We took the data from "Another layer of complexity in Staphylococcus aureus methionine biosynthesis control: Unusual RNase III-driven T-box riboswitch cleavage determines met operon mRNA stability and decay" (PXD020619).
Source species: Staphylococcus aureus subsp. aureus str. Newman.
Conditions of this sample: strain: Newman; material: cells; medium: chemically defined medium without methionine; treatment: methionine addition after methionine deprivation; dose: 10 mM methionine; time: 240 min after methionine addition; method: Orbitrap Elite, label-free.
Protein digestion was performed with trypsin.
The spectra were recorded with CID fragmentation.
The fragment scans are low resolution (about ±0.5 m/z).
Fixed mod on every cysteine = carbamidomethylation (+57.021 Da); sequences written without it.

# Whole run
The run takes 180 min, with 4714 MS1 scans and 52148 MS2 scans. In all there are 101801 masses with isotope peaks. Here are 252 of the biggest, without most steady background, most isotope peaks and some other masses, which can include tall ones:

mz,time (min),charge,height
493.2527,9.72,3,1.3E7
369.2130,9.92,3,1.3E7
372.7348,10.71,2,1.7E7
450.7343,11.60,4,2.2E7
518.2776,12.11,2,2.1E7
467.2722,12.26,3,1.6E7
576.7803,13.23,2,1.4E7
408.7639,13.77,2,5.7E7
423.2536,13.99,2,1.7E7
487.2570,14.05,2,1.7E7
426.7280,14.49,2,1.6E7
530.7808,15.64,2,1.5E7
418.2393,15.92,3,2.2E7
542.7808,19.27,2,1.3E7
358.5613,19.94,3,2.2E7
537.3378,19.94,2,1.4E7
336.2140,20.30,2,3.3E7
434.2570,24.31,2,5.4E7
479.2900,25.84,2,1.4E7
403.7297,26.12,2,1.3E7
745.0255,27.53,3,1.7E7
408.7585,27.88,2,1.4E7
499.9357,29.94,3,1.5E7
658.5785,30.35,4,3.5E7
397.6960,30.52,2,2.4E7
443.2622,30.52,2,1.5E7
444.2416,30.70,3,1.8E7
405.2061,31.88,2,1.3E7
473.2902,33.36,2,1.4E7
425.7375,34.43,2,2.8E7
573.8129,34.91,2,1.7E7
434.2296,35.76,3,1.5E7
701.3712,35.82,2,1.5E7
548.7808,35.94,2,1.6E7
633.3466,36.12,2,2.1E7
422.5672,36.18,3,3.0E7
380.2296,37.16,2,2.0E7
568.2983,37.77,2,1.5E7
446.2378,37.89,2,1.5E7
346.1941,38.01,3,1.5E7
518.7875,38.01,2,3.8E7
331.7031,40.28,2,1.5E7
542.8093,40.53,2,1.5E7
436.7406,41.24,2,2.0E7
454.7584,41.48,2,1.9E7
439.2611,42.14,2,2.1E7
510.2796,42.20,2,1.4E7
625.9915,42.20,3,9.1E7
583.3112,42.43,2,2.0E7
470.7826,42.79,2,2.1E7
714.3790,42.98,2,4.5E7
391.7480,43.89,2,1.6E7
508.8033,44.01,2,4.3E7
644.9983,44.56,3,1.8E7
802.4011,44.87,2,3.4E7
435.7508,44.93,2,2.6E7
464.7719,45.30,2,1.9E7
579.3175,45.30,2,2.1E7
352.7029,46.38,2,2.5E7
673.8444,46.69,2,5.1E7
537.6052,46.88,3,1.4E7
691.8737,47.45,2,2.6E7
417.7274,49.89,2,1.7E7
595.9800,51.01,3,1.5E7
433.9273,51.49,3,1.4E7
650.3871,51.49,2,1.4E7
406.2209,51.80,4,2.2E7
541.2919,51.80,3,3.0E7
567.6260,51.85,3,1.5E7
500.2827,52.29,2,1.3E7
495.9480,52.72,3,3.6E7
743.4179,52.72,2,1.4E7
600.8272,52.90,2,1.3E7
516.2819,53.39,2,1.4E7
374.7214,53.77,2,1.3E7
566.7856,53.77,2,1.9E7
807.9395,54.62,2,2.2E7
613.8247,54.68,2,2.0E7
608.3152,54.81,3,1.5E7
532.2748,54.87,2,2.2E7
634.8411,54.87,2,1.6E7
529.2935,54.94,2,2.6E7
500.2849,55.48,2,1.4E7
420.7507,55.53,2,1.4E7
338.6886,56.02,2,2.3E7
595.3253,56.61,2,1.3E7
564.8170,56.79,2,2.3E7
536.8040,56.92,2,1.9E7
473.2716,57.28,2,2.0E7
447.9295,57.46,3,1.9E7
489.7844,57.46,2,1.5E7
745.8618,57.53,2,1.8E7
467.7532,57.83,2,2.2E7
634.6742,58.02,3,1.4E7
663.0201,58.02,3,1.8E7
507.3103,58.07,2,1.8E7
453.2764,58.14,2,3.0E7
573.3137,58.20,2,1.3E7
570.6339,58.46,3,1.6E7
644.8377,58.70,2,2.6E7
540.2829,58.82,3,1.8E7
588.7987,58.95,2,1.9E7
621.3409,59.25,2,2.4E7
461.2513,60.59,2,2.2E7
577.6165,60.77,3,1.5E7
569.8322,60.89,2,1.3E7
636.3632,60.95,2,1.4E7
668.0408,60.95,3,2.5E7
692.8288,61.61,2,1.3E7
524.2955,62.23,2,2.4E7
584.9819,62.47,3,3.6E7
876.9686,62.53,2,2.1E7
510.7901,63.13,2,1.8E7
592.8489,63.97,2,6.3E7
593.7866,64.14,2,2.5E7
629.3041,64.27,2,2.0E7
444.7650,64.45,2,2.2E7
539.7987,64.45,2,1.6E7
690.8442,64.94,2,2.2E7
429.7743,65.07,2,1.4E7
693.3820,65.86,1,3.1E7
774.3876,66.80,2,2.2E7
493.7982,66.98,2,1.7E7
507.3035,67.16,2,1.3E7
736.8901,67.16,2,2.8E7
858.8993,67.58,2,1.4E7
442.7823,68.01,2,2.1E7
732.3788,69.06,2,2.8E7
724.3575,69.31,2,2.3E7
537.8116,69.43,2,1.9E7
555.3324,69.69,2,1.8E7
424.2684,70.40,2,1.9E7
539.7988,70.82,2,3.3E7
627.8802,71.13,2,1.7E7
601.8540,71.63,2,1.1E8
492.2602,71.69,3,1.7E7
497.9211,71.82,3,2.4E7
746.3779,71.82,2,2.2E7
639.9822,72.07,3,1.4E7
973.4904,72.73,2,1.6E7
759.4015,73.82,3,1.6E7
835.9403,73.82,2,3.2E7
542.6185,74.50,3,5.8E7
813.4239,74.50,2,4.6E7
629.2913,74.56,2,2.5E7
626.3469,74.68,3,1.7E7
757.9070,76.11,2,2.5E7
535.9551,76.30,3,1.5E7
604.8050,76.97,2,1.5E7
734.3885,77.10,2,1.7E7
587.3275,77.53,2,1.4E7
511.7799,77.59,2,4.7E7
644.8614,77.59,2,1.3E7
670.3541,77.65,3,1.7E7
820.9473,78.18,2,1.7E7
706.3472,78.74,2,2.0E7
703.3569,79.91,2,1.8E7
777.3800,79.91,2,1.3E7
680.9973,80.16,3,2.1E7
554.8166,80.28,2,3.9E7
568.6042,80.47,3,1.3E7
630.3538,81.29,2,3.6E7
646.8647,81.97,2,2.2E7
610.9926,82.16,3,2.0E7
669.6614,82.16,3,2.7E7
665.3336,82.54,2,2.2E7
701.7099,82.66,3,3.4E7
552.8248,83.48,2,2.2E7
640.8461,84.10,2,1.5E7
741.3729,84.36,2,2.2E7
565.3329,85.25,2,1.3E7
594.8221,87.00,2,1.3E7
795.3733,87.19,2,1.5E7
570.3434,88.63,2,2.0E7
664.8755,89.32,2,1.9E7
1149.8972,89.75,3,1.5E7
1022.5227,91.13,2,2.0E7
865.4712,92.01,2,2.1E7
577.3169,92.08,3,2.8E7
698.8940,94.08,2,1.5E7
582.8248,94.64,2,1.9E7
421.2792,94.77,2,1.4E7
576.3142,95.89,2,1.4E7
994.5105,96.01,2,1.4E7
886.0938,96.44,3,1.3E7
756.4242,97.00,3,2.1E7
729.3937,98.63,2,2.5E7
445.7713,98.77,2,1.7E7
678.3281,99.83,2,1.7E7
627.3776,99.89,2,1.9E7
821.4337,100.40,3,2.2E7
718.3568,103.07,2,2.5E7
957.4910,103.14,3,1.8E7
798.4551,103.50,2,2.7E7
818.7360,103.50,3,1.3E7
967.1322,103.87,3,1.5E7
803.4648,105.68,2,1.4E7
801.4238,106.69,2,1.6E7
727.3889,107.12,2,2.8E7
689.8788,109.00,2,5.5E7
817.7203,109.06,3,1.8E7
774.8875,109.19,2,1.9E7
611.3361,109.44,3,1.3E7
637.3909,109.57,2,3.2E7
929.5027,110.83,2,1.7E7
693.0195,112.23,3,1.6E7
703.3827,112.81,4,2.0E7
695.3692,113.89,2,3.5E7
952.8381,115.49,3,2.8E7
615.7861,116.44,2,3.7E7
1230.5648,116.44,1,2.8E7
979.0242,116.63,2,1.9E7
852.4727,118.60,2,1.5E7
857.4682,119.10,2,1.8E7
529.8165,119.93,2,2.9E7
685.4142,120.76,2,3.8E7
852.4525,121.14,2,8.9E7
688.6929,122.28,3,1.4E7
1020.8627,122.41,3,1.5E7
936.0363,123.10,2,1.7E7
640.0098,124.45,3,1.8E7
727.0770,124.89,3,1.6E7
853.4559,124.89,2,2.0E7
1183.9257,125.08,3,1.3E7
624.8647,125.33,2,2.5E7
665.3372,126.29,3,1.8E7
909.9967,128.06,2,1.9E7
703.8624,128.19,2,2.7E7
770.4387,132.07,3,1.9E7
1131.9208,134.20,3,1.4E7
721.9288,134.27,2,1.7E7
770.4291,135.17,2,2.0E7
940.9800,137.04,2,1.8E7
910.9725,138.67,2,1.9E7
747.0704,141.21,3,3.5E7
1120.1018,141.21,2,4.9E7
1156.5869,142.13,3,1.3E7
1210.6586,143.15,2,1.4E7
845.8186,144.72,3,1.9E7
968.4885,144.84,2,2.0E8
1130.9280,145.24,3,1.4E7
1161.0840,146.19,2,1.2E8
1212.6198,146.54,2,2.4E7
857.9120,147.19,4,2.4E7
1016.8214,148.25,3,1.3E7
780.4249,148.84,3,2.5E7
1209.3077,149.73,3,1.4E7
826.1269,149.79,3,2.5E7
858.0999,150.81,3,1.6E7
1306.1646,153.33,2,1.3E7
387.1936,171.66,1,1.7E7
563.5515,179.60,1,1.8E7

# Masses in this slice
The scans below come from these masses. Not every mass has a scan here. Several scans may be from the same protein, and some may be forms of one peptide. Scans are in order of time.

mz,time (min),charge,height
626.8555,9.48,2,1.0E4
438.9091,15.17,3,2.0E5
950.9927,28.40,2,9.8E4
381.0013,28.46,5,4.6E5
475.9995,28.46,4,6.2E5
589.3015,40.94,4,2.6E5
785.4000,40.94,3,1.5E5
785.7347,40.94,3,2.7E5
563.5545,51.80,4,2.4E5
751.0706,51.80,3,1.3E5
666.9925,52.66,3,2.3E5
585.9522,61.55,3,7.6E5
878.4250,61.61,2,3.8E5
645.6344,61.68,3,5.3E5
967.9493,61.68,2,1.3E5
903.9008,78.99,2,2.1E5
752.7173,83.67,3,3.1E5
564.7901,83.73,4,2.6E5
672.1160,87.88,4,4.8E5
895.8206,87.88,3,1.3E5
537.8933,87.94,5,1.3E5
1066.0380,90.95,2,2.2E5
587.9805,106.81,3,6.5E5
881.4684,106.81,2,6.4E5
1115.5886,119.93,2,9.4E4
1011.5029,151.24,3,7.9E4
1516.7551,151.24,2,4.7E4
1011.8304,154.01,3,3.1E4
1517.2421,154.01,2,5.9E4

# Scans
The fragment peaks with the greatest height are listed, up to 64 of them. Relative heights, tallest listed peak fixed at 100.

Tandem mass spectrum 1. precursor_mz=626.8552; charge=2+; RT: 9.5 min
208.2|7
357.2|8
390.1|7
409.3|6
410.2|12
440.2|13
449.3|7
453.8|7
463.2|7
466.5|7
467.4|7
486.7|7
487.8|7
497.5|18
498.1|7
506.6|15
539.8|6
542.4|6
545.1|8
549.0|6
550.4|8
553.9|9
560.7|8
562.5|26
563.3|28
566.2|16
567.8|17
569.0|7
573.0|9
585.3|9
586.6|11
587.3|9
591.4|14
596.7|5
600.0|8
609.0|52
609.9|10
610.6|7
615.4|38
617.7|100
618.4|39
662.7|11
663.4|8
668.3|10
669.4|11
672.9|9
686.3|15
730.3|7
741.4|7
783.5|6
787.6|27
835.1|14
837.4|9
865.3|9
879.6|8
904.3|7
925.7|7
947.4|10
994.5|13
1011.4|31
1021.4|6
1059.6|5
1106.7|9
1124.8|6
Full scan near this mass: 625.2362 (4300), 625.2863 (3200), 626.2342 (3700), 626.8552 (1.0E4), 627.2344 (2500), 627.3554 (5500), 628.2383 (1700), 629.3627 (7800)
Best hit: LKSHTTPNNLK - 99%
Assignments: 585.3 y5, 686.3 y6 +T, 787.6 y7 +T, 1011.4 y9 +SH, 668.3 b6, 879.6 b8 +PN, 440.2 b8(2+), 1106.7 b10 +NL, 553.9 b10(2+), 357.2 y3-NH3, 669.4 y6-NH3, 994.5 y9-NH3, 449.3 b4-NH3, 497.5 b9(2+) or y9-H2O(2+), 617.7 p-H2O(2+)

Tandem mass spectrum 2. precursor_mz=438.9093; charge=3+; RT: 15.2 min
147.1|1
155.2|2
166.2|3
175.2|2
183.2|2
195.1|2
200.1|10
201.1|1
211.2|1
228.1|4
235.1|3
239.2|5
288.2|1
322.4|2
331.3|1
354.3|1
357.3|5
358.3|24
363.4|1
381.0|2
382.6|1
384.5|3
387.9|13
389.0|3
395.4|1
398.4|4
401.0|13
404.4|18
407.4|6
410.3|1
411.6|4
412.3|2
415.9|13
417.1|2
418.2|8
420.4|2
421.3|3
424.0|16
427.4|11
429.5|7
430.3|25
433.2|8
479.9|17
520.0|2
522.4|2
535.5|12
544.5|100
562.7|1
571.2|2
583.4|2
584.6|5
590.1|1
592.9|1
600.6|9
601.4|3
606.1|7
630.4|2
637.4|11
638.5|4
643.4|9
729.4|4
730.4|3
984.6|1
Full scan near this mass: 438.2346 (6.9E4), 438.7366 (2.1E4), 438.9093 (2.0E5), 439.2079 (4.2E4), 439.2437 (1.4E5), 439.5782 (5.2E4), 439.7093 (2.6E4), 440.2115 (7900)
Best hit: NIEKDAALERR - 99%
Assignments: 166.2 y2(2+) +RR, 358.3 y6(2+), 415.9 y7(2+) +D, 479.9 y8(2+) +K, 544.5 y9(2+) +E, 401.0 y10(3+) +I, 228.1 b2 +NI, 535.5 y9-H2O(2+), 200.1 a2, 600.6 y10(2+) or b5, 433.2 p-H2O(3+)

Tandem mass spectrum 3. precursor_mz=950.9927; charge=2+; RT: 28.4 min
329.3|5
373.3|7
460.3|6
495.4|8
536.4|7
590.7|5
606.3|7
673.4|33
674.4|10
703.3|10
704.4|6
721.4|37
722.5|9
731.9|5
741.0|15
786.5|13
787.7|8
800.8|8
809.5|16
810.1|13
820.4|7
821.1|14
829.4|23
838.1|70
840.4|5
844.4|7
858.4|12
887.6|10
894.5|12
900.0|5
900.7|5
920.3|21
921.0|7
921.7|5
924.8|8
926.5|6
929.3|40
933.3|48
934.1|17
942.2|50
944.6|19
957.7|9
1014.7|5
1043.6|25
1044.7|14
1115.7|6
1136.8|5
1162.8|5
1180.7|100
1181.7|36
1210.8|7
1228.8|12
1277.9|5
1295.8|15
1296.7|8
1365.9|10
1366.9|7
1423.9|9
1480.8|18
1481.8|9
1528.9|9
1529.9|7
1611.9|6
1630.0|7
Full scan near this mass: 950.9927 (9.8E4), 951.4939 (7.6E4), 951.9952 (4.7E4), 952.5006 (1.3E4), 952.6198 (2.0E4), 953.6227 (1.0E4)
Best hit: LIGHGQDHVGTLHYTPR - 99%
Assignments: 373.3 y3 +TPR, 536.4 y4 +Y, 673.4 y5 +H, 786.5 y6 +L, 887.6 y7 +T, 944.6 y8 +G, 1043.6 y9 +V, 1180.7 y10 +H, 1295.8 y11 +D, 1423.9 y12 +Q, 1480.8 y13 +G, 741.0 y13(2+), 809.5 y14(2+) +H, 838.1 y15(2+) +G, 894.5 y16(2+) +I, 606.3 b6, 721.4 b7 +D, 858.4 b8 +H, 957.7 b9 +V, 1014.7 b10 +G, 1115.7 b11 +T, 1228.8 b12 +L, 1365.9 b13 +H, 1528.9 b14 +Y, 1630.0 b15 +T, 926.5 y8-H2O, 1162.8 y10-H2O, 731.9 y13-H2O(2+), 460.3 b5-H2O, 840.4 b8-H2O, 1210.8 b12-H2O, 1611.9 b15-H2O, 942.2 p-H2O(2+), 674.4 y5 M+1, 722.5 b7 M+1, 787.7 y6 M+1, 1044.7 y9 M+1, 1181.7 y10 M+1, 1296.7 y11 M+1, 1366.9 b13 M+1, 1481.8 y13 M+1, 1529.9 b14 M+1

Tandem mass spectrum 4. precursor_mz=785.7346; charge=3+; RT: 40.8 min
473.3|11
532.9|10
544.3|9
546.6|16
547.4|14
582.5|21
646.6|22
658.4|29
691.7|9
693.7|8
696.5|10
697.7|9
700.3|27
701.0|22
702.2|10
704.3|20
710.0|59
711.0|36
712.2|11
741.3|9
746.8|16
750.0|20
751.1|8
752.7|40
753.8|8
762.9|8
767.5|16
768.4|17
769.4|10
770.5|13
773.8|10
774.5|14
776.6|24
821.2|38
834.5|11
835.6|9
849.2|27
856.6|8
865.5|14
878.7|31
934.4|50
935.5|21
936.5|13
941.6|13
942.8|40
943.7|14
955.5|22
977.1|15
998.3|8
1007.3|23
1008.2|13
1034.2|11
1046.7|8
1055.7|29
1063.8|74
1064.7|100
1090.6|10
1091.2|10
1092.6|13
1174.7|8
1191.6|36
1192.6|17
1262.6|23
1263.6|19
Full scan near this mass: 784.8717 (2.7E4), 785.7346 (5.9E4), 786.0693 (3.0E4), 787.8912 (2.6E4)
Best hit: VKNEKDAAVHAQEFENAANLR at M+1 - 99%
Assignments: 473.3 y4, 544.3 y5 +A, 658.4 y6 +N, 934.4 y8 +FE, 1191.6 y10 +QE, 1262.6 y11 +A, 700.3 y12(2+) +H, 750.0 y13(2+) +V, 821.2 y15(2+) +AA, 878.7 y16(2+) +D, 942.8 y17(2+) +K, 1007.3 y18(2+) +E, 1063.8 y19(2+) +N, 710.0 y19(3+), 752.7 y20(3+) +K, 856.6 b8, 955.5 b9 +V, 1092.6 b10 +H, 582.5 b11(2+) +A, 646.6 b12(2+) +Q, 849.2 b15(2+) +EFE, 941.6 b17(2+) +NA, 977.1 b18(2+) +A, 1034.2 b19(2+) +N, 1090.6 b20(2+) +L, 768.4 b7-NH3, 935.5 y8 M+1, 1192.6 y10 M+1, 1263.6 y11 M+1

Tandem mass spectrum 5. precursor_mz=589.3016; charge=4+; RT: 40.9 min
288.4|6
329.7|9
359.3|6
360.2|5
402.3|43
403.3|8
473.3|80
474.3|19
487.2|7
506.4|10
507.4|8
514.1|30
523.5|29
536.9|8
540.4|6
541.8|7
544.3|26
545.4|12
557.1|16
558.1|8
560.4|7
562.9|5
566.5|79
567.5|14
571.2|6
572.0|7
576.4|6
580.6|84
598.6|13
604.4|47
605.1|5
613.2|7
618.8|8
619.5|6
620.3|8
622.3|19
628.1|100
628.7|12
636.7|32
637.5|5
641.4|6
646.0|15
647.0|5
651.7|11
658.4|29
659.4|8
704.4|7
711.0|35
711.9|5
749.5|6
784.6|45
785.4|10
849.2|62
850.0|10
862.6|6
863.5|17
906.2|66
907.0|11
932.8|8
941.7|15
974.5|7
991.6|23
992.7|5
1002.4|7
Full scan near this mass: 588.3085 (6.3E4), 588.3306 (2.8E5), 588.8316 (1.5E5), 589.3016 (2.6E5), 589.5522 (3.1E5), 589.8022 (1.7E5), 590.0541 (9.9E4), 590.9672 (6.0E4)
Best hit: VKNEKDAAVHAQEFENAANLR - 99%
Assignments: 288.4 y2 +LR, 402.3 y3 +N, 473.3 y4 +A, 544.3 y5 +A, 658.4 y6 +N, 329.7 y6(2+), 711.0 b13(2+), 784.6 b14(2+) +F, 849.2 b15(2+) +E, 566.5 b15(3+), 906.2 b16(2+) +N, 604.4 b16(3+), 941.7 b17(2+) +A, 628.1 b17(3+), 641.4 y6-NH3, 403.3 y3 M+1, 474.3 y4 M+1, 545.4 y5 M+1, 659.4 y6 M+1

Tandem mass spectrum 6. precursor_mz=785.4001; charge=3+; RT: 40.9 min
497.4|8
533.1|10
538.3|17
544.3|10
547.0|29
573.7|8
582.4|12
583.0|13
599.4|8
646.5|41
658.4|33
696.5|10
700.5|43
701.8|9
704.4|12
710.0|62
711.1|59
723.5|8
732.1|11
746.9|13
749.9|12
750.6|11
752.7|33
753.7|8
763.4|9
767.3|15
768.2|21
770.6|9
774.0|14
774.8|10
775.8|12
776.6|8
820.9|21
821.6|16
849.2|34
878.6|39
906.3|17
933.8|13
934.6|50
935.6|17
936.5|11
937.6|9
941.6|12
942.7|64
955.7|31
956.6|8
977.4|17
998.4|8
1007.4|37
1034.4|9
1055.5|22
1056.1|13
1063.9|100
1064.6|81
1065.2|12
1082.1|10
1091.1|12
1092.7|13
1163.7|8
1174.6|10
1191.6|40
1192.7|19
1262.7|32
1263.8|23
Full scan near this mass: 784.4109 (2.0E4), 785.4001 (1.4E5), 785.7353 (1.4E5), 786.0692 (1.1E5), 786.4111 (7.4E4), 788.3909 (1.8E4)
The same neutral mass as scan 5, in a different charge state and at about the same time. Shared peaks include that scan's b15(2+), b16(2+), b17(2+) and y6.
Best hit: VKNEKDAAVHAQEFENAANLR - 99%
Assignments: 658.4 y6, 934.6 y8 +FE, 1191.6 y10 +QE, 1262.7 y11 +A, 700.5 y12(2+) +H, 878.6 y16(2+), 942.7 y17(2+) +K, 1007.4 y18(2+) +E, 710.0 y19(3+) +N, 752.7 y20(3+) +K, 599.4 b5, 955.7 b9, 1092.7 b10 +H, 547.0 b10(2+), 1163.7 b11 +A, 646.5 b12(2+) +Q, 849.2 b15(2+) +EFE, 906.3 b16(2+) +N, 941.6 b17(2+) +A, 977.4 b18(2+) +A, 1034.4 b19(2+) +N, 1174.6 y10-NH3, 696.5 b6-H2O, 582.4 b11(2+) or b5-NH3, 935.6 y8 M+1, 956.6 b9 M+1, 1192.7 y10 M+1, 1263.8 y11 M+1

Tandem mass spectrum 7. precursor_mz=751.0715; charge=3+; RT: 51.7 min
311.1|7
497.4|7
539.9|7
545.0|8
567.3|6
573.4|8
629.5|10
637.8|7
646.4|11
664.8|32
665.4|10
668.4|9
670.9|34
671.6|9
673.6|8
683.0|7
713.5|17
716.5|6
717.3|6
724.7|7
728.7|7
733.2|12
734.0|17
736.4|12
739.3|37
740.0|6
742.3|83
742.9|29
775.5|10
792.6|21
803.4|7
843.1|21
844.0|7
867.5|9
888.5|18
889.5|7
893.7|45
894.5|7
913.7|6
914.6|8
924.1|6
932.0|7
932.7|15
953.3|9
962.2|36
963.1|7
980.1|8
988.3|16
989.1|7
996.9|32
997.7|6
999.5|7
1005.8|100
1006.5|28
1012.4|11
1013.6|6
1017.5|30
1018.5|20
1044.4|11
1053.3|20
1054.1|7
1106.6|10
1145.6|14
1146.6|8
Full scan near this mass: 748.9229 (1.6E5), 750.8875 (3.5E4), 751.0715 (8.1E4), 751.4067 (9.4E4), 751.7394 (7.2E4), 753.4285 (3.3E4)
Compared with scan 1, the neutral mass is about 998.50 Da heavier. The peaks in common include that scan's b6 and b10. Shifted by that mass, divided by the ion's charge: scan 1's b10(2+) to 1053.3 (b18(2+) here).
Best hit: LKSHTTPNNLKEIEQEIEK - 99%
Assignments: 646.4 y5, 775.5 y6 +E, 888.5 y7 +I, 1017.5 y8 +E, 1145.6 y9 +K, 573.4 y9(2+), 792.6 y13(2+), 843.1 y14(2+) +T, 893.7 y15(2+) +T, 962.2 y16(2+) +H, 1005.8 y17(2+) +S, 670.9 y17(3+), 713.5 y18(3+) +K, 567.3 b5, 668.4 b6 +T, 497.4 b9(2+) +PNN, 1106.6 b10 +L, 739.3 b13(2+) +KEI, 803.4 b14(2+) +E, 867.5 b15(2+) +Q, 932.0 b16(2+) +E, 1053.3 b18(2+) +IE, 999.5 y8-H2O, 889.5 y7 M+1, 1018.5 y8 M+1, 1146.6 y9 M+1

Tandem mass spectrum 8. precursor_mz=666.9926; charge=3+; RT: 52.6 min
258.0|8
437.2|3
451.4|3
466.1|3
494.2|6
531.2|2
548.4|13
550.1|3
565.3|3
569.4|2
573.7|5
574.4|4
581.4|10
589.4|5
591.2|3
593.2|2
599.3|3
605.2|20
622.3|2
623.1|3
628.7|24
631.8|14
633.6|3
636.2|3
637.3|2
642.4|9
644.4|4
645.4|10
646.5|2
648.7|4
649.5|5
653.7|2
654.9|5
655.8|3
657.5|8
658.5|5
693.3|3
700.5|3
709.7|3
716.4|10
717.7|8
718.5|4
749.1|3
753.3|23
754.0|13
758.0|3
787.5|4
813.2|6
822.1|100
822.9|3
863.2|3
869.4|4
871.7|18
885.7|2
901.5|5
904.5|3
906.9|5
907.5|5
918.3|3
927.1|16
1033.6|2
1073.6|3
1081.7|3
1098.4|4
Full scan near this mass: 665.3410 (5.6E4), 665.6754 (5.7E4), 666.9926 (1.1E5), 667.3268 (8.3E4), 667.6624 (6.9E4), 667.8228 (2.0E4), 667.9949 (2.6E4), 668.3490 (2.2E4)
Best hit: DAAVHAQEFENAANLRDK - 99%
Assignments: 531.2 y4, 645.4 y5 +N, 716.4 y6 +A, 787.5 y7 +A, 901.5 y8 +N, 589.4 y10(2+) +FE, 717.7 y12(2+) +QE, 753.3 y13(2+) +A, 822.1 y14(2+) +H, 548.4 y14(3+), 871.7 y15(2+) +V, 581.4 y15(3+), 906.9 y16(2+) +A, 605.2 y16(3+), 628.7 y17(3+) +A, 258.0 b3 +DAA, 494.2 b5 +VH, 565.3 b6 +A, 693.3 b7 +Q, 1098.4 b10 +EFE, 642.4 b12(2+) +NA, 869.4 b16(2+), 927.1 b17(2+) +D, 646.5 y5 M+1

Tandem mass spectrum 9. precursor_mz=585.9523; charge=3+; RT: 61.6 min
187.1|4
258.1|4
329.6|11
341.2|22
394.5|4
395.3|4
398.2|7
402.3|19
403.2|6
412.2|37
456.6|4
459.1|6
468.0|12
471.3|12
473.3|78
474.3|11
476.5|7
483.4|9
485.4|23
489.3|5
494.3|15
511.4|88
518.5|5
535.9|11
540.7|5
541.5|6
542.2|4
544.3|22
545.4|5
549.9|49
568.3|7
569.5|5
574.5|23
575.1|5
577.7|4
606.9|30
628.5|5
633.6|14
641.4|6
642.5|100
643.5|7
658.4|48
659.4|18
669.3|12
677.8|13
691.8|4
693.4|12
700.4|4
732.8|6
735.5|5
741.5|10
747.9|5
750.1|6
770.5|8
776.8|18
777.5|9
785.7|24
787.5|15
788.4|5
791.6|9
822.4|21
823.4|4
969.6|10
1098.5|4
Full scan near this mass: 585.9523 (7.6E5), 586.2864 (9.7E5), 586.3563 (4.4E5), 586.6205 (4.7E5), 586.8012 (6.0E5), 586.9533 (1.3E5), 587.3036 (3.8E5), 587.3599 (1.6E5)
Against scan 8, the neutral mass is about 243.12 Da lighter. Shared peaks include scan 8's b3, b5, b7, b10 and b12(2+). Shifted by that mass, divided by the ion's charge: scan 8's y5 to 402.3 (y3 here), y6 to 473.3 (y4 here), y7 to 544.3 (y5 here), y8 to 658.4 (y6 here), y10(2+) to 468.0 (y8(2+) here).
Best hit: DAAVHAQEFENAANLR - 99%
Assignments: 402.3 y3 +NLR, 473.3 y4 +A, 544.3 y5 +A, 658.4 y6 +N, 329.6 y6(2+), 787.5 y7 +E, 468.0 y8(2+) +F, 700.4 y12(2+), 750.1 y13(2+) +V, 785.7 y14(2+) +A, 187.1 b2 +DA, 258.1 b3 +A, 494.3 b5 +VH, 693.4 b7 +AQ, 822.4 b8 +E, 969.6 b9 +F, 485.4 b9(2+), 1098.5 b10 +E, 549.9 b10(2+), 606.9 b11(2+) +N, 642.5 b12(2+) +A, 677.8 b13(2+) +A, 791.6 b15(2+) +NL, 641.4 y6-NH3, 669.3 b13-NH3(2+) or b13-H2O(2+), 403.2 y3 M+1, 474.3 y4 M+1, 545.4 y5 M+1, 659.4 y6 M+1, 788.4 y7 M+1, 823.4 b8 M+1

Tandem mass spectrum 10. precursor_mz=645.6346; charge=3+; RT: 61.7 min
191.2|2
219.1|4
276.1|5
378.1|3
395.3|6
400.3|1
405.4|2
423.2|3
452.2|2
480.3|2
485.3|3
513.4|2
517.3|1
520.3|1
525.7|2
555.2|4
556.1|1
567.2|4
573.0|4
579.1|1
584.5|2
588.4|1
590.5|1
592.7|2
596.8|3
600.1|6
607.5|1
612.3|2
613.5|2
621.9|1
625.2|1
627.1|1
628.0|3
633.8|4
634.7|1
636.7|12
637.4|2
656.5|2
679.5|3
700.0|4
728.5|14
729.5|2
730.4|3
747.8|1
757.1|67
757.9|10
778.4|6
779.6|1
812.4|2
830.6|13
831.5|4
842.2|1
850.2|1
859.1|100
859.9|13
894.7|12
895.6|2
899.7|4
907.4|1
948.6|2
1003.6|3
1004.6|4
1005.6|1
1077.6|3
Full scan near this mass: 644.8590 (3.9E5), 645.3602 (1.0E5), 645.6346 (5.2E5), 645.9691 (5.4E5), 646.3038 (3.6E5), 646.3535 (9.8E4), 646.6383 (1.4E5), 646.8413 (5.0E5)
Best hit: FAGFGGSSDGQDYETIRK - 99%
Assignments: 700.0 y12(2+), 728.5 y13(2+) +G, 757.1 y14(2+) +G, 830.6 y15(2+) +F, 859.1 y16(2+) +G, 219.1 b2 +FA, 276.1 b3 +G, 423.2 b4 +F, 191.2 a2, 452.2 a5, 636.7 b13-H2O(2+) or b13-NH3(2+), 894.7 y17(2+) or b17(2+)

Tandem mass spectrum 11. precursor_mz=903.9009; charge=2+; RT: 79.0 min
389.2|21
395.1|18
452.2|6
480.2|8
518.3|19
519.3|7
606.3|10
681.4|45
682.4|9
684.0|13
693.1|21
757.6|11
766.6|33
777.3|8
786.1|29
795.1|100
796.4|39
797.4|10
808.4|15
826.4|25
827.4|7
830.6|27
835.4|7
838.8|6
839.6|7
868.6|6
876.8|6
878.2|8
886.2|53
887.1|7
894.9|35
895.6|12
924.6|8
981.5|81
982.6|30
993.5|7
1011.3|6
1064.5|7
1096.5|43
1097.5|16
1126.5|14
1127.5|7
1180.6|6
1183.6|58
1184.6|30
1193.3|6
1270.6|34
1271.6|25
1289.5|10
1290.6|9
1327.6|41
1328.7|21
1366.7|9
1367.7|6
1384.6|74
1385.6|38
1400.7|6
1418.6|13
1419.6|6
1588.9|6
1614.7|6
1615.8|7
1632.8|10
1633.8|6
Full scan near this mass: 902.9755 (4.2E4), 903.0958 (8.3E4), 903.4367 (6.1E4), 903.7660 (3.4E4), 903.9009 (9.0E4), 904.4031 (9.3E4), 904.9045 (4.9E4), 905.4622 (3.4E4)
Relative to scan 10, the neutral mass is about 128.09 Da lighter. Moved by the same mass, divided by the ion's charge: that scan's y14(2+) to 693.1 (y13(2+) here), y15(2+) to 766.6 (y14(2+) here), y16(2+) to 795.1 (y15(2+) here).
Best hit: FAGFGGSSDGQDYETIR - 99%
Assignments: 389.2 y3 +TIR, 518.3 y4 +E, 681.4 y5 +Y, 796.4 y6 +D, 924.6 y7 +Q, 981.5 y8 +G, 1096.5 y9 +D, 1183.6 y10 +S, 1270.6 y11 +S, 1327.6 y12 +G, 1384.6 y13 +G, 693.1 y13(2+), 766.6 y14(2+) +F, 1588.9 y15 +G, 795.1 y15(2+), 830.6 y16(2+) +A, 480.2 b5, 826.4 b9, 1126.5 b12 +GQD, 1289.5 b13 +Y, 1418.6 b14 +E, 1632.8 b16 +TI, 684.0 y13-H2O(2+), 786.1 y15-H2O(2+), 606.3 b7-H2O, 808.4 b9-H2O, 993.5 b11-H2O, 1400.7 b14-H2O, 1614.7 b16-H2O, 1615.8 b16-NH3, 452.2 a5, 894.9 p-H2O(2+), 682.4 y5 M+1, 797.4 y6 M+1, 827.4 b9 M+1, 982.6 y8 M+1, 1097.5 y9 M+1, 1127.5 b12 M+1, 1184.6 y10 M+1, 1271.6 y11 M+1, 1290.6 b13 M+1, 1328.7 y12 M+1, 1385.6 y13 M+1, 1419.6 b14 M+1, 1633.8 b16 M+1

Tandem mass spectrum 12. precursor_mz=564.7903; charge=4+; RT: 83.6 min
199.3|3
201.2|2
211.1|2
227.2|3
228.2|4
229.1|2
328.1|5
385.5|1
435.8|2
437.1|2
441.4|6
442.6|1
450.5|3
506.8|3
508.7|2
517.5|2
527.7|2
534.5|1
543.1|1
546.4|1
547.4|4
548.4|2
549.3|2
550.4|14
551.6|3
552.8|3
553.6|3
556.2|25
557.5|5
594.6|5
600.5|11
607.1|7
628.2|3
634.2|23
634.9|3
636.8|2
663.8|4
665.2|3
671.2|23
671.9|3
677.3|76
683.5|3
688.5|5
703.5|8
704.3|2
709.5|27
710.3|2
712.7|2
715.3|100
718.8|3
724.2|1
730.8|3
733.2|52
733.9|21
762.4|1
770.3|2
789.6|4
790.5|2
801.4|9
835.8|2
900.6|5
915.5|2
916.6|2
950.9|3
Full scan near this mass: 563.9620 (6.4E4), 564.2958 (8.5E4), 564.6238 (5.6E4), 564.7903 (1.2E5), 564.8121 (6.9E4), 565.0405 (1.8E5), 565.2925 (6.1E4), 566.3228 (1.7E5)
Best hit: INETESEKLLSLEDTLHER - 99%
Assignments: 550.4 y9(2+), 607.1 y10(2+) +L, 600.5 y15(3+), 634.2 y16(3+) +T, 677.3 y17(3+) +E, 715.3 y18(3+) +N, 228.2 b2 +IN, 801.4 b14(2+), 671.2 y17-H2O(3+) or b12-NH3(2+)

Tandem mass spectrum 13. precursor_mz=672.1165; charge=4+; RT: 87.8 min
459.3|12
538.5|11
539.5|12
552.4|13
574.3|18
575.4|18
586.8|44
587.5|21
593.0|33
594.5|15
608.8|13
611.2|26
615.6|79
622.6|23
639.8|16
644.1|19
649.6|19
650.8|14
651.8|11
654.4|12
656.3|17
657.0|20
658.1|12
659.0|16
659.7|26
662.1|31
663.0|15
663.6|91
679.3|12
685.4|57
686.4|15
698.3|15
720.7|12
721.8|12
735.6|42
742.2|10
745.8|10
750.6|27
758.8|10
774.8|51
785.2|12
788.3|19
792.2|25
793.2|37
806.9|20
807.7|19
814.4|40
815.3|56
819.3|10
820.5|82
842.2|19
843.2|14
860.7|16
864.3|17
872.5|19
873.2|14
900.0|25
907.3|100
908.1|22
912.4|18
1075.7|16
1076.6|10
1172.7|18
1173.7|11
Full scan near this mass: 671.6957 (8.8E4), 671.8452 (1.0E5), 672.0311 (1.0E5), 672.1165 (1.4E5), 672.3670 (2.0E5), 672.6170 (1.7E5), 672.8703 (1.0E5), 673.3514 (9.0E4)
Best hit: LNHSNIGTEHLLLGLMKEPEGIAAK - 99%
Assignments: 459.3 y5, 685.4 y7 +PE, 814.4 y8 +E, 622.6 y12(2+), 735.6 y14(2+) +LL, 792.2 y15(2+) +L, 860.7 y16(2+) +H, 774.8 y22(3+), 552.4 b10(2+), 608.8 b11(2+) +L, 721.8 b13(2+) +LL, 750.6 b14(2+) +G, 806.9 b15(2+) +L, 872.5 b16(2+) +M, 679.3 b6 or y13(2+), 820.5 y23(3+) or b8-NH3, 686.4 y7 M+1

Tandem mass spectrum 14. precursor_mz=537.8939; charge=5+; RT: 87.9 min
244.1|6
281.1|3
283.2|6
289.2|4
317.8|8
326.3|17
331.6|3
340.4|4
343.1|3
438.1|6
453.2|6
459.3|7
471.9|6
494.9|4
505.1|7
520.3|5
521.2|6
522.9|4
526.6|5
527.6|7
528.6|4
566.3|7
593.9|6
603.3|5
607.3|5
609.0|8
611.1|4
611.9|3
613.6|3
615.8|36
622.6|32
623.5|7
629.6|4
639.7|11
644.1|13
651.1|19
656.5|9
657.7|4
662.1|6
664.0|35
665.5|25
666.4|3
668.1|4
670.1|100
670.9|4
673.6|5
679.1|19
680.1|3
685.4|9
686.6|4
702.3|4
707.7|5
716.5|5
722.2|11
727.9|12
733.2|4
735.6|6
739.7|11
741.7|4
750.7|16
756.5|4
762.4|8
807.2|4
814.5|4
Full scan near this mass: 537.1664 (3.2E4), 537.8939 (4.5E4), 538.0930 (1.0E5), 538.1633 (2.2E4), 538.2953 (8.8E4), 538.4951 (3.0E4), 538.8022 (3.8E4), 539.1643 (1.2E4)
Same neutral mass as scan 13, in a different charge state and at about the same time. Shared peaks include that scan's b13(2+), b14(2+), y5, y7 and y12(2+).
Best hit: LNHSNIGTEHLLLGLMKEPEGIAAK - 99%
Assignments: 289.2 y3 +AAK, 459.3 y5 +GI, 685.4 y7 +PE, 622.6 y12(2+), 679.1 y13(2+) +L, 651.1 y18(3+), 566.3 b5, 665.5 b12(2+), 722.2 b13(2+) +L, 750.7 b14(2+) +G, 762.4 b21(3+), 656.5 b12-H2O(2+), 670.1 y19(3+) or y13-H2O(2+), 686.6 y7 M+1

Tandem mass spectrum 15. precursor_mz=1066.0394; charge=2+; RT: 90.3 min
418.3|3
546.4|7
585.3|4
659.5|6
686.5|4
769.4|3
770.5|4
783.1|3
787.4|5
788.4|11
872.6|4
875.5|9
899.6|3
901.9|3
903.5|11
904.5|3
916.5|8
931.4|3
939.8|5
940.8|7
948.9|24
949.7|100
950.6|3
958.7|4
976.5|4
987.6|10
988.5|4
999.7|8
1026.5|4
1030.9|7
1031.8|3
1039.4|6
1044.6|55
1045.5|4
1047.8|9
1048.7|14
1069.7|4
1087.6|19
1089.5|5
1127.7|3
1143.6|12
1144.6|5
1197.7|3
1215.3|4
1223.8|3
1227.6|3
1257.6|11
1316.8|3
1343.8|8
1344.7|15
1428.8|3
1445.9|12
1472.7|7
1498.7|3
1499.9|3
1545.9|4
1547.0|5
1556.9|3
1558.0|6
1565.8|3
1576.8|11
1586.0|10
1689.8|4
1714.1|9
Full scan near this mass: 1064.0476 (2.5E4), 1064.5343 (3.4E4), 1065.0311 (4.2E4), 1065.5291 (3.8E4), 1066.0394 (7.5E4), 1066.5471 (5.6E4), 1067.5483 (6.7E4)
Best hit: NTIIIMTSNVGAQELQDQR - 99%
Assignments: 418.3 y3 +DQR, 546.4 y4 +Q, 659.5 y5 +L, 788.4 y6 +E, 916.5 y7 +Q, 987.6 y8 +A, 1044.6 y9 +G, 1143.6 y10 +V, 1257.6 y11 +N, 1344.7 y12 +S, 1445.9 y13 +T, 1576.8 y14 +M, 1689.8 y15 +I, 958.7 y17(2+) +II, 686.5 b6, 1087.6 b10, 1343.8 b13 +GAQ, 1472.7 b14 +E, 1586.0 b15 +L, 1714.1 b16 +Q, 899.6 y7-NH3, 1026.5 y9-H2O, 1428.8 y13-NH3, 949.7 y17-H2O(2+), 1069.7 b10-H2O, 1127.7 b11-NH3, 1197.7 b12-H2O, 1558.0 a15, 1045.5 y9 M+1

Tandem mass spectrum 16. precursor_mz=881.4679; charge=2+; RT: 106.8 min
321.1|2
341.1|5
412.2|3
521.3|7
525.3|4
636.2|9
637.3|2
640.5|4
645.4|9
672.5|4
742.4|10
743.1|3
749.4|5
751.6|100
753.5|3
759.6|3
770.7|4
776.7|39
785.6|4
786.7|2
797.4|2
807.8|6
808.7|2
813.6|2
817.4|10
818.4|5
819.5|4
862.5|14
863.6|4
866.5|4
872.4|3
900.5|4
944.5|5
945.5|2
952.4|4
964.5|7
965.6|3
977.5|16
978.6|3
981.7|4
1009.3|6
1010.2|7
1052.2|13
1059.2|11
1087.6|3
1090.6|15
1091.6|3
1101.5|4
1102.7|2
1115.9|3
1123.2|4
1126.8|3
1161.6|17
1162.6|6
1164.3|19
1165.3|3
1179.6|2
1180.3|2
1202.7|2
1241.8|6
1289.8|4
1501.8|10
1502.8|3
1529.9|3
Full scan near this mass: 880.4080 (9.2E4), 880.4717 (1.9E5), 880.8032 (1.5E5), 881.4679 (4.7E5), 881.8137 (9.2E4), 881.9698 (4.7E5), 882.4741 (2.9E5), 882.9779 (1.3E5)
Best hit: FLPDKAIDLIDEASSK - 99%
Assignments: 321.1 y3 +SSK, 521.3 y5 +EA, 636.2 y6 +D, 749.4 y7 +I, 862.5 y8 +L, 977.5 y9 +D, 1090.6 y10 +I, 1161.6 y11 +A, 1289.8 y12 +K, 645.4 y12(2+), 1501.8 y14 +PD, 751.6 y14(2+), 672.5 b6, 785.6 b7 +I, 900.5 b8 +D, 1241.8 b11 +LID, 742.4 y14-H2O(2+), 637.3 y6 M+1, 863.6 y8 M+1, 978.6 y9 M+1, 1091.6 y10 M+1, 1162.6 y11 M+1, 1502.8 y14 M+1

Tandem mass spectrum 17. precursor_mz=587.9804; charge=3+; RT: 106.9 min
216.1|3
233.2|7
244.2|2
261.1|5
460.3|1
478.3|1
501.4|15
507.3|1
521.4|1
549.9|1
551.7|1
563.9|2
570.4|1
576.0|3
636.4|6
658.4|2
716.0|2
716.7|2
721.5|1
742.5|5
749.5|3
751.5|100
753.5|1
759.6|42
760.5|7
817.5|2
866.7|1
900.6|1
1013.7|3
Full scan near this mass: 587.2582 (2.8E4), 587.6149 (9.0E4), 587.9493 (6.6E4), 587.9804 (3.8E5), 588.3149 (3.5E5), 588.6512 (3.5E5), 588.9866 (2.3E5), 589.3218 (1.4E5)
Same neutral mass as scan 16, at another charge and at about the same time. Recurring here: that scan's b8, y5, y6, y7 and y14(2+).
Best hit: FLPDKAIDLIDEASSK - 90%
Assignments: 521.4 y5, 636.4 y6 +D, 749.5 y7 +I, 751.5 y14(2+), 501.4 y14(3+), 900.6 b8, 1013.7 b9 +L, 742.5 y14-H2O(2+), 233.2 a2

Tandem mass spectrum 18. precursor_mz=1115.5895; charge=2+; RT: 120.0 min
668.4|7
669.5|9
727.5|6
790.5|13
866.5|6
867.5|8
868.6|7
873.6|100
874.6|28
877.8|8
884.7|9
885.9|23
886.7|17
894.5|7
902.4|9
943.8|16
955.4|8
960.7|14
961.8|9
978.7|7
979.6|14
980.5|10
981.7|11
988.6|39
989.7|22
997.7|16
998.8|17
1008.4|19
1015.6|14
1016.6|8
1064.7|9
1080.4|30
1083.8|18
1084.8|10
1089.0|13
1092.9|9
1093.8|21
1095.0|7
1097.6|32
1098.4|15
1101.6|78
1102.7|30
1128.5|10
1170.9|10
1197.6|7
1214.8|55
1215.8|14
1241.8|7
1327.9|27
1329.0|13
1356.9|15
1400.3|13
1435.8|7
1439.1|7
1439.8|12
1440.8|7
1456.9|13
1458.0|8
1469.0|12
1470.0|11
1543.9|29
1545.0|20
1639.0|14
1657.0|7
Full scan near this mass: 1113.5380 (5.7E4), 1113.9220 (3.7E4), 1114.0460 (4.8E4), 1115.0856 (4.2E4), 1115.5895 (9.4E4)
Best hit: TIEDNLSELILDGNQIEGKK at M+1 - 99%
Assignments: 873.6 y8, 988.6 y9 +D, 1101.6 y10 +L, 1214.8 y11 +I, 1327.9 y12 +L, 1456.9 y13 +E, 1543.9 y14 +S, 1657.0 y15 +L, 943.8 y17(2+) +DN, 1064.7 y19(2+) +IE, 902.4 b8, 1015.6 b9 +L, 1128.5 b10 +I, 1241.8 b11 +L, 1197.6 y11-NH3, 668.4 b6-H2O, 669.5 b6-NH3, 997.7 b9-H2O, 989.7 y9 M+1, 1016.6 b9 M+1, 1102.7 y10 M+1, 1215.8 y11 M+1, 1329.0 y12 M+1, 1458.0 y13 M+1, 1545.0 y14 M+1

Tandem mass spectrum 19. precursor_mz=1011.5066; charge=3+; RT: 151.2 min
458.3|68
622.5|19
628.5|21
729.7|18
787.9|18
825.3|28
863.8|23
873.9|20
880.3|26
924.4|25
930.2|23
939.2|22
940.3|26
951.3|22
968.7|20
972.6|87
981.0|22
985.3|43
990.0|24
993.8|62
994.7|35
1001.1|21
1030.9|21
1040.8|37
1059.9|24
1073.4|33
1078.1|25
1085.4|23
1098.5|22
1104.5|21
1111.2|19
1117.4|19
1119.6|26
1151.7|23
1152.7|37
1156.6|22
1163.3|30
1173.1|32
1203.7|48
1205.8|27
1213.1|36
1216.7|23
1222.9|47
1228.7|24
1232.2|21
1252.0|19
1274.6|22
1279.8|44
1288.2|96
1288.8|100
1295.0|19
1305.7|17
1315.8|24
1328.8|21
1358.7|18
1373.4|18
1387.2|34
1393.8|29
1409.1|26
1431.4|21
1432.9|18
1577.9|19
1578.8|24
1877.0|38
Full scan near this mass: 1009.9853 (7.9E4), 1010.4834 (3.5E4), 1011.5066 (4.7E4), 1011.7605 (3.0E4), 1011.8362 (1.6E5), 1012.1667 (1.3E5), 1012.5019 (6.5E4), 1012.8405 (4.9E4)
Best hit: NAQNGMSTSLSEEDIAEVIAGWTGIPLTK - 90%
Assignments: 458.3 y4, 628.5 y6 +GI, 729.7 y7 +T, 972.6 y9 +GW, 1156.6 y11 +IA, 1274.6 y24(2+), 825.3 b16(2+), 1877.0 b18 +EV, 939.2 b18(2+), 1030.9 b20(2+) +IA, 1059.9 b21(2+) +G, 1152.7 b22(2+) +W, 1288.2 b25(2+) +TGI, 1073.4 b11-H2O, 880.3 b17-H2O(2+), 930.2 b18-H2O(2+)

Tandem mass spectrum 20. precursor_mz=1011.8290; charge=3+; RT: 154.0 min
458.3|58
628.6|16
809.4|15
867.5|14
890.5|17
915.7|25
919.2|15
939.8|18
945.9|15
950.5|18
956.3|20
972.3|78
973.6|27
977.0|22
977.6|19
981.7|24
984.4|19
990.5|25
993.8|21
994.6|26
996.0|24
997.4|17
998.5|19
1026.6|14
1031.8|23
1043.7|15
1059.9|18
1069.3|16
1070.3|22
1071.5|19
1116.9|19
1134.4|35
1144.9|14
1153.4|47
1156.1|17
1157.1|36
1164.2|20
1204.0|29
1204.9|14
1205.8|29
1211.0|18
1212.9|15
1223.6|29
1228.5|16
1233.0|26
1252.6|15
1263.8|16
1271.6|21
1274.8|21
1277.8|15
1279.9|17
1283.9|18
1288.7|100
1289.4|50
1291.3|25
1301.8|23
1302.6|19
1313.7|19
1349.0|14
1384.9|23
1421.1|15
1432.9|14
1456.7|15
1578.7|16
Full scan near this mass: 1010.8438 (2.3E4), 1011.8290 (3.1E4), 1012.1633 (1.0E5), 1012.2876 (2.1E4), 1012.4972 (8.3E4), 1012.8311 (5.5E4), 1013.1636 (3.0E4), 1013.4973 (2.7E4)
Compared with scan 19, the neutral mass is about 0.97 Da heavier. Shared peaks include that scan's y4, y6 and y24(2+).
Best hit: NAQN[Deamidated]GMSTSLSEEDIAEVIAGWTGIPLTK - 65%; or N[Deamidated]AQNGMSTSLSEEDIAEVIAGWTGIPLTK - 15%; or NAQ[Deamidated]NGMSTSLSEEDIAEVIAGWTGIPLTK - 5%; or another sequence or form - 15%
The doubt is over which residue is modified.
Assignments for the first candidate: 458.3 y4, 628.6 y6 +GI, 915.7 y8 +WT, 1043.7 y10 +AG, 1384.9 y13 +EVI, 1274.8 y24(2+), 1578.7 b15, 939.8 b18(2+) +AEV, 996.0 b19(2+) +I, 1031.8 b20(2+) +A, 1153.4 b22(2+) +GW, 1204.0 b23(2+) +T, 1288.7 b25(2+) +GI, 1026.6 y10-NH3, 1279.9 b25-H2O(2+), 1157.1 y11 or y22-H2O(2+)

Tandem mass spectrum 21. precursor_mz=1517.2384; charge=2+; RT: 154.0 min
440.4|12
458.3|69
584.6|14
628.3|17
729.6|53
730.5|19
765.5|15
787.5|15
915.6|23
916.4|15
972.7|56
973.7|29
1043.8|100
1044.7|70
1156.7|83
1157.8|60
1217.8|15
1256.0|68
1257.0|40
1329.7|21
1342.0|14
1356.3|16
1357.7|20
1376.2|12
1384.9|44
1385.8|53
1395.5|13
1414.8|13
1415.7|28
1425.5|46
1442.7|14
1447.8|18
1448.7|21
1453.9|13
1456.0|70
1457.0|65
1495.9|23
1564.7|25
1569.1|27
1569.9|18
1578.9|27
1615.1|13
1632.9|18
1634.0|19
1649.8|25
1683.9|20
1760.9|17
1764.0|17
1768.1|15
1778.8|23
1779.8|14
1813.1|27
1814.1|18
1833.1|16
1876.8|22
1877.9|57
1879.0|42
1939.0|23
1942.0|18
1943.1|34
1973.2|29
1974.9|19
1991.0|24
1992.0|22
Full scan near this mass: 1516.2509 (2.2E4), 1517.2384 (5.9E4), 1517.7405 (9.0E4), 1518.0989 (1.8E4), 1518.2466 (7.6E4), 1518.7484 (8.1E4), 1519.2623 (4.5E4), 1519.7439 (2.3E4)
Relative to scan 19, this peptide measures about 0.96 Da heavier. Shared peaks include that scan's y4, y6, y7, y9 and y11.
Best hit: NAQN[Deamidated]GMSTSLSEEDIAEVIAGWTGIPLTK - 65%; or N[Deamidated]AQNGMSTSLSEEDIAEVIAGWTGIPLTK - 20%; or NAQ[Deamidated]NGMSTSLSEEDIAEVIAGWTGIPLTK - 5%
The doubt is over which residue is modified.
Assignments for the first candidate: 458.3 y4, 628.3 y6 +GI, 729.6 y7 +T, 915.6 y8 +W, 972.7 y9 +G, 1043.8 y10 +A, 1156.7 y11 +I, 1256.0 y12 +V, 1384.9 y13 +E, 1456.0 y14 +A, 1569.1 y15 +I, 1683.9 y16 +D, 1813.1 y17 +E, 1942.0 y18 +E, 1578.9 b15, 1649.8 b16 +A, 1778.8 b17 +E, 1877.9 b18 +V, 1991.0 b19 +I, 440.4 y4-H2O, 787.5 b8-H2O, 1447.8 b14-H2O, 1448.7 b14-NH3, 1632.9 b16-NH3, 1760.9 b17-H2O, 730.5 y7 M+1, 916.4 y8 M+1, 973.7 y9 M+1, 1044.7 y10 M+1, 1157.8 y11 M+1, 1257.0 y12 M+1, 1457.0 y14 M+1, 1634.0 b16-NH3 M+1, 1779.8 b17 M+1, 1814.1 y17 M+1, 1879.0 b18 M+1, 1992.0 b19 M+1

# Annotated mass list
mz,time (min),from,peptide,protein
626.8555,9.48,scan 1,LKSHTTPNNLK,clpC
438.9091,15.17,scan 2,NIEKDAALERR,clpC
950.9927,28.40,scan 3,LIGHGQDHVGTLHYTPR,clpC
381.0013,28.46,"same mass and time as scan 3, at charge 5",LIGHGQDHVGTLHYTPR,clpC
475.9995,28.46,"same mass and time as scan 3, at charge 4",LIGHGQDHVGTLHYTPR,clpC
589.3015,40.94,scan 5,VKNEKDAAVHAQEFENAANLR,clpC
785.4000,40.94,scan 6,VKNEKDAAVHAQEFENAANLR,clpC
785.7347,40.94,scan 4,VKNEKDAAVHAQEFENAANLR at M+1,clpC
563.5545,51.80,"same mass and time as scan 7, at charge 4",LKSHTTPNNLKEIEQEIEK,clpC
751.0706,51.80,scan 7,LKSHTTPNNLKEIEQEIEK,clpC
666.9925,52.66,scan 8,DAAVHAQEFENAANLRDK,clpC
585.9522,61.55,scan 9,DAAVHAQEFENAANLR,clpC
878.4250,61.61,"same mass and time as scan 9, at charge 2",DAAVHAQEFENAANLR,clpC
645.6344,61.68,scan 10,FAGFGGSSDGQDYETIRK,clpC
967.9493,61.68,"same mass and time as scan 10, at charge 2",FAGFGGSSDGQDYETIRK,clpC
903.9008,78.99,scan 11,FAGFGGSSDGQDYETIR,clpC
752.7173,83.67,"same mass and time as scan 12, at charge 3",INETESEKLLSLEDTLHER,clpC
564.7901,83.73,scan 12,INETESEKLLSLEDTLHER,clpC
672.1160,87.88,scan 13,LNHSNIGTEHLLLGLMKEPEGIAAK,clpC
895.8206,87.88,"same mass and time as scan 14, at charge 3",LNHSNIGTEHLLLGLMKEPEGIAAK,clpC
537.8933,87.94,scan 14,LNHSNIGTEHLLLGLMKEPEGIAAK,clpC
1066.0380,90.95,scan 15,NTIIIMTSNVGAQELQDQR,clpC
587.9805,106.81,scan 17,FLPDKAIDLIDEASSK,clpC
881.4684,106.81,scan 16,FLPDKAIDLIDEASSK,clpC
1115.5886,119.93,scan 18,TIEDNLSELILDGNQIEGKK at M+1,clpC
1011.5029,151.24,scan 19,NAQNGMSTSLSEEDIAEVIAGWTGIPLTK,clpC
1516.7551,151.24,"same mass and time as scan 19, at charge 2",NAQNGMSTSLSEEDIAEVIAGWTGIPLTK,clpC
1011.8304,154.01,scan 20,NAQN[Deamidated]GMSTSLSEEDIAEVIAGWTGIPLTK (site uncertain),clpC
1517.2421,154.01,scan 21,NAQN[Deamidated]GMSTSLSEEDIAEVIAGWTGIPLTK (site uncertain),clpC

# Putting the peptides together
- Scans 1, 2, 3, 4, 5, 6, 7, 8, 9, 10, 11, 12, 13, 14, 15, 16, 17, 18, 19, 20 and 21: 15 peptides of ATP-dependent Clp protease ATP-binding subunit ClpC (clpC, Q99W78). These scans cover residues 24-48, 67-83, 323-333, 386-401, 404-445, 462-509, 651-687 and 772-791 of its 818 residues.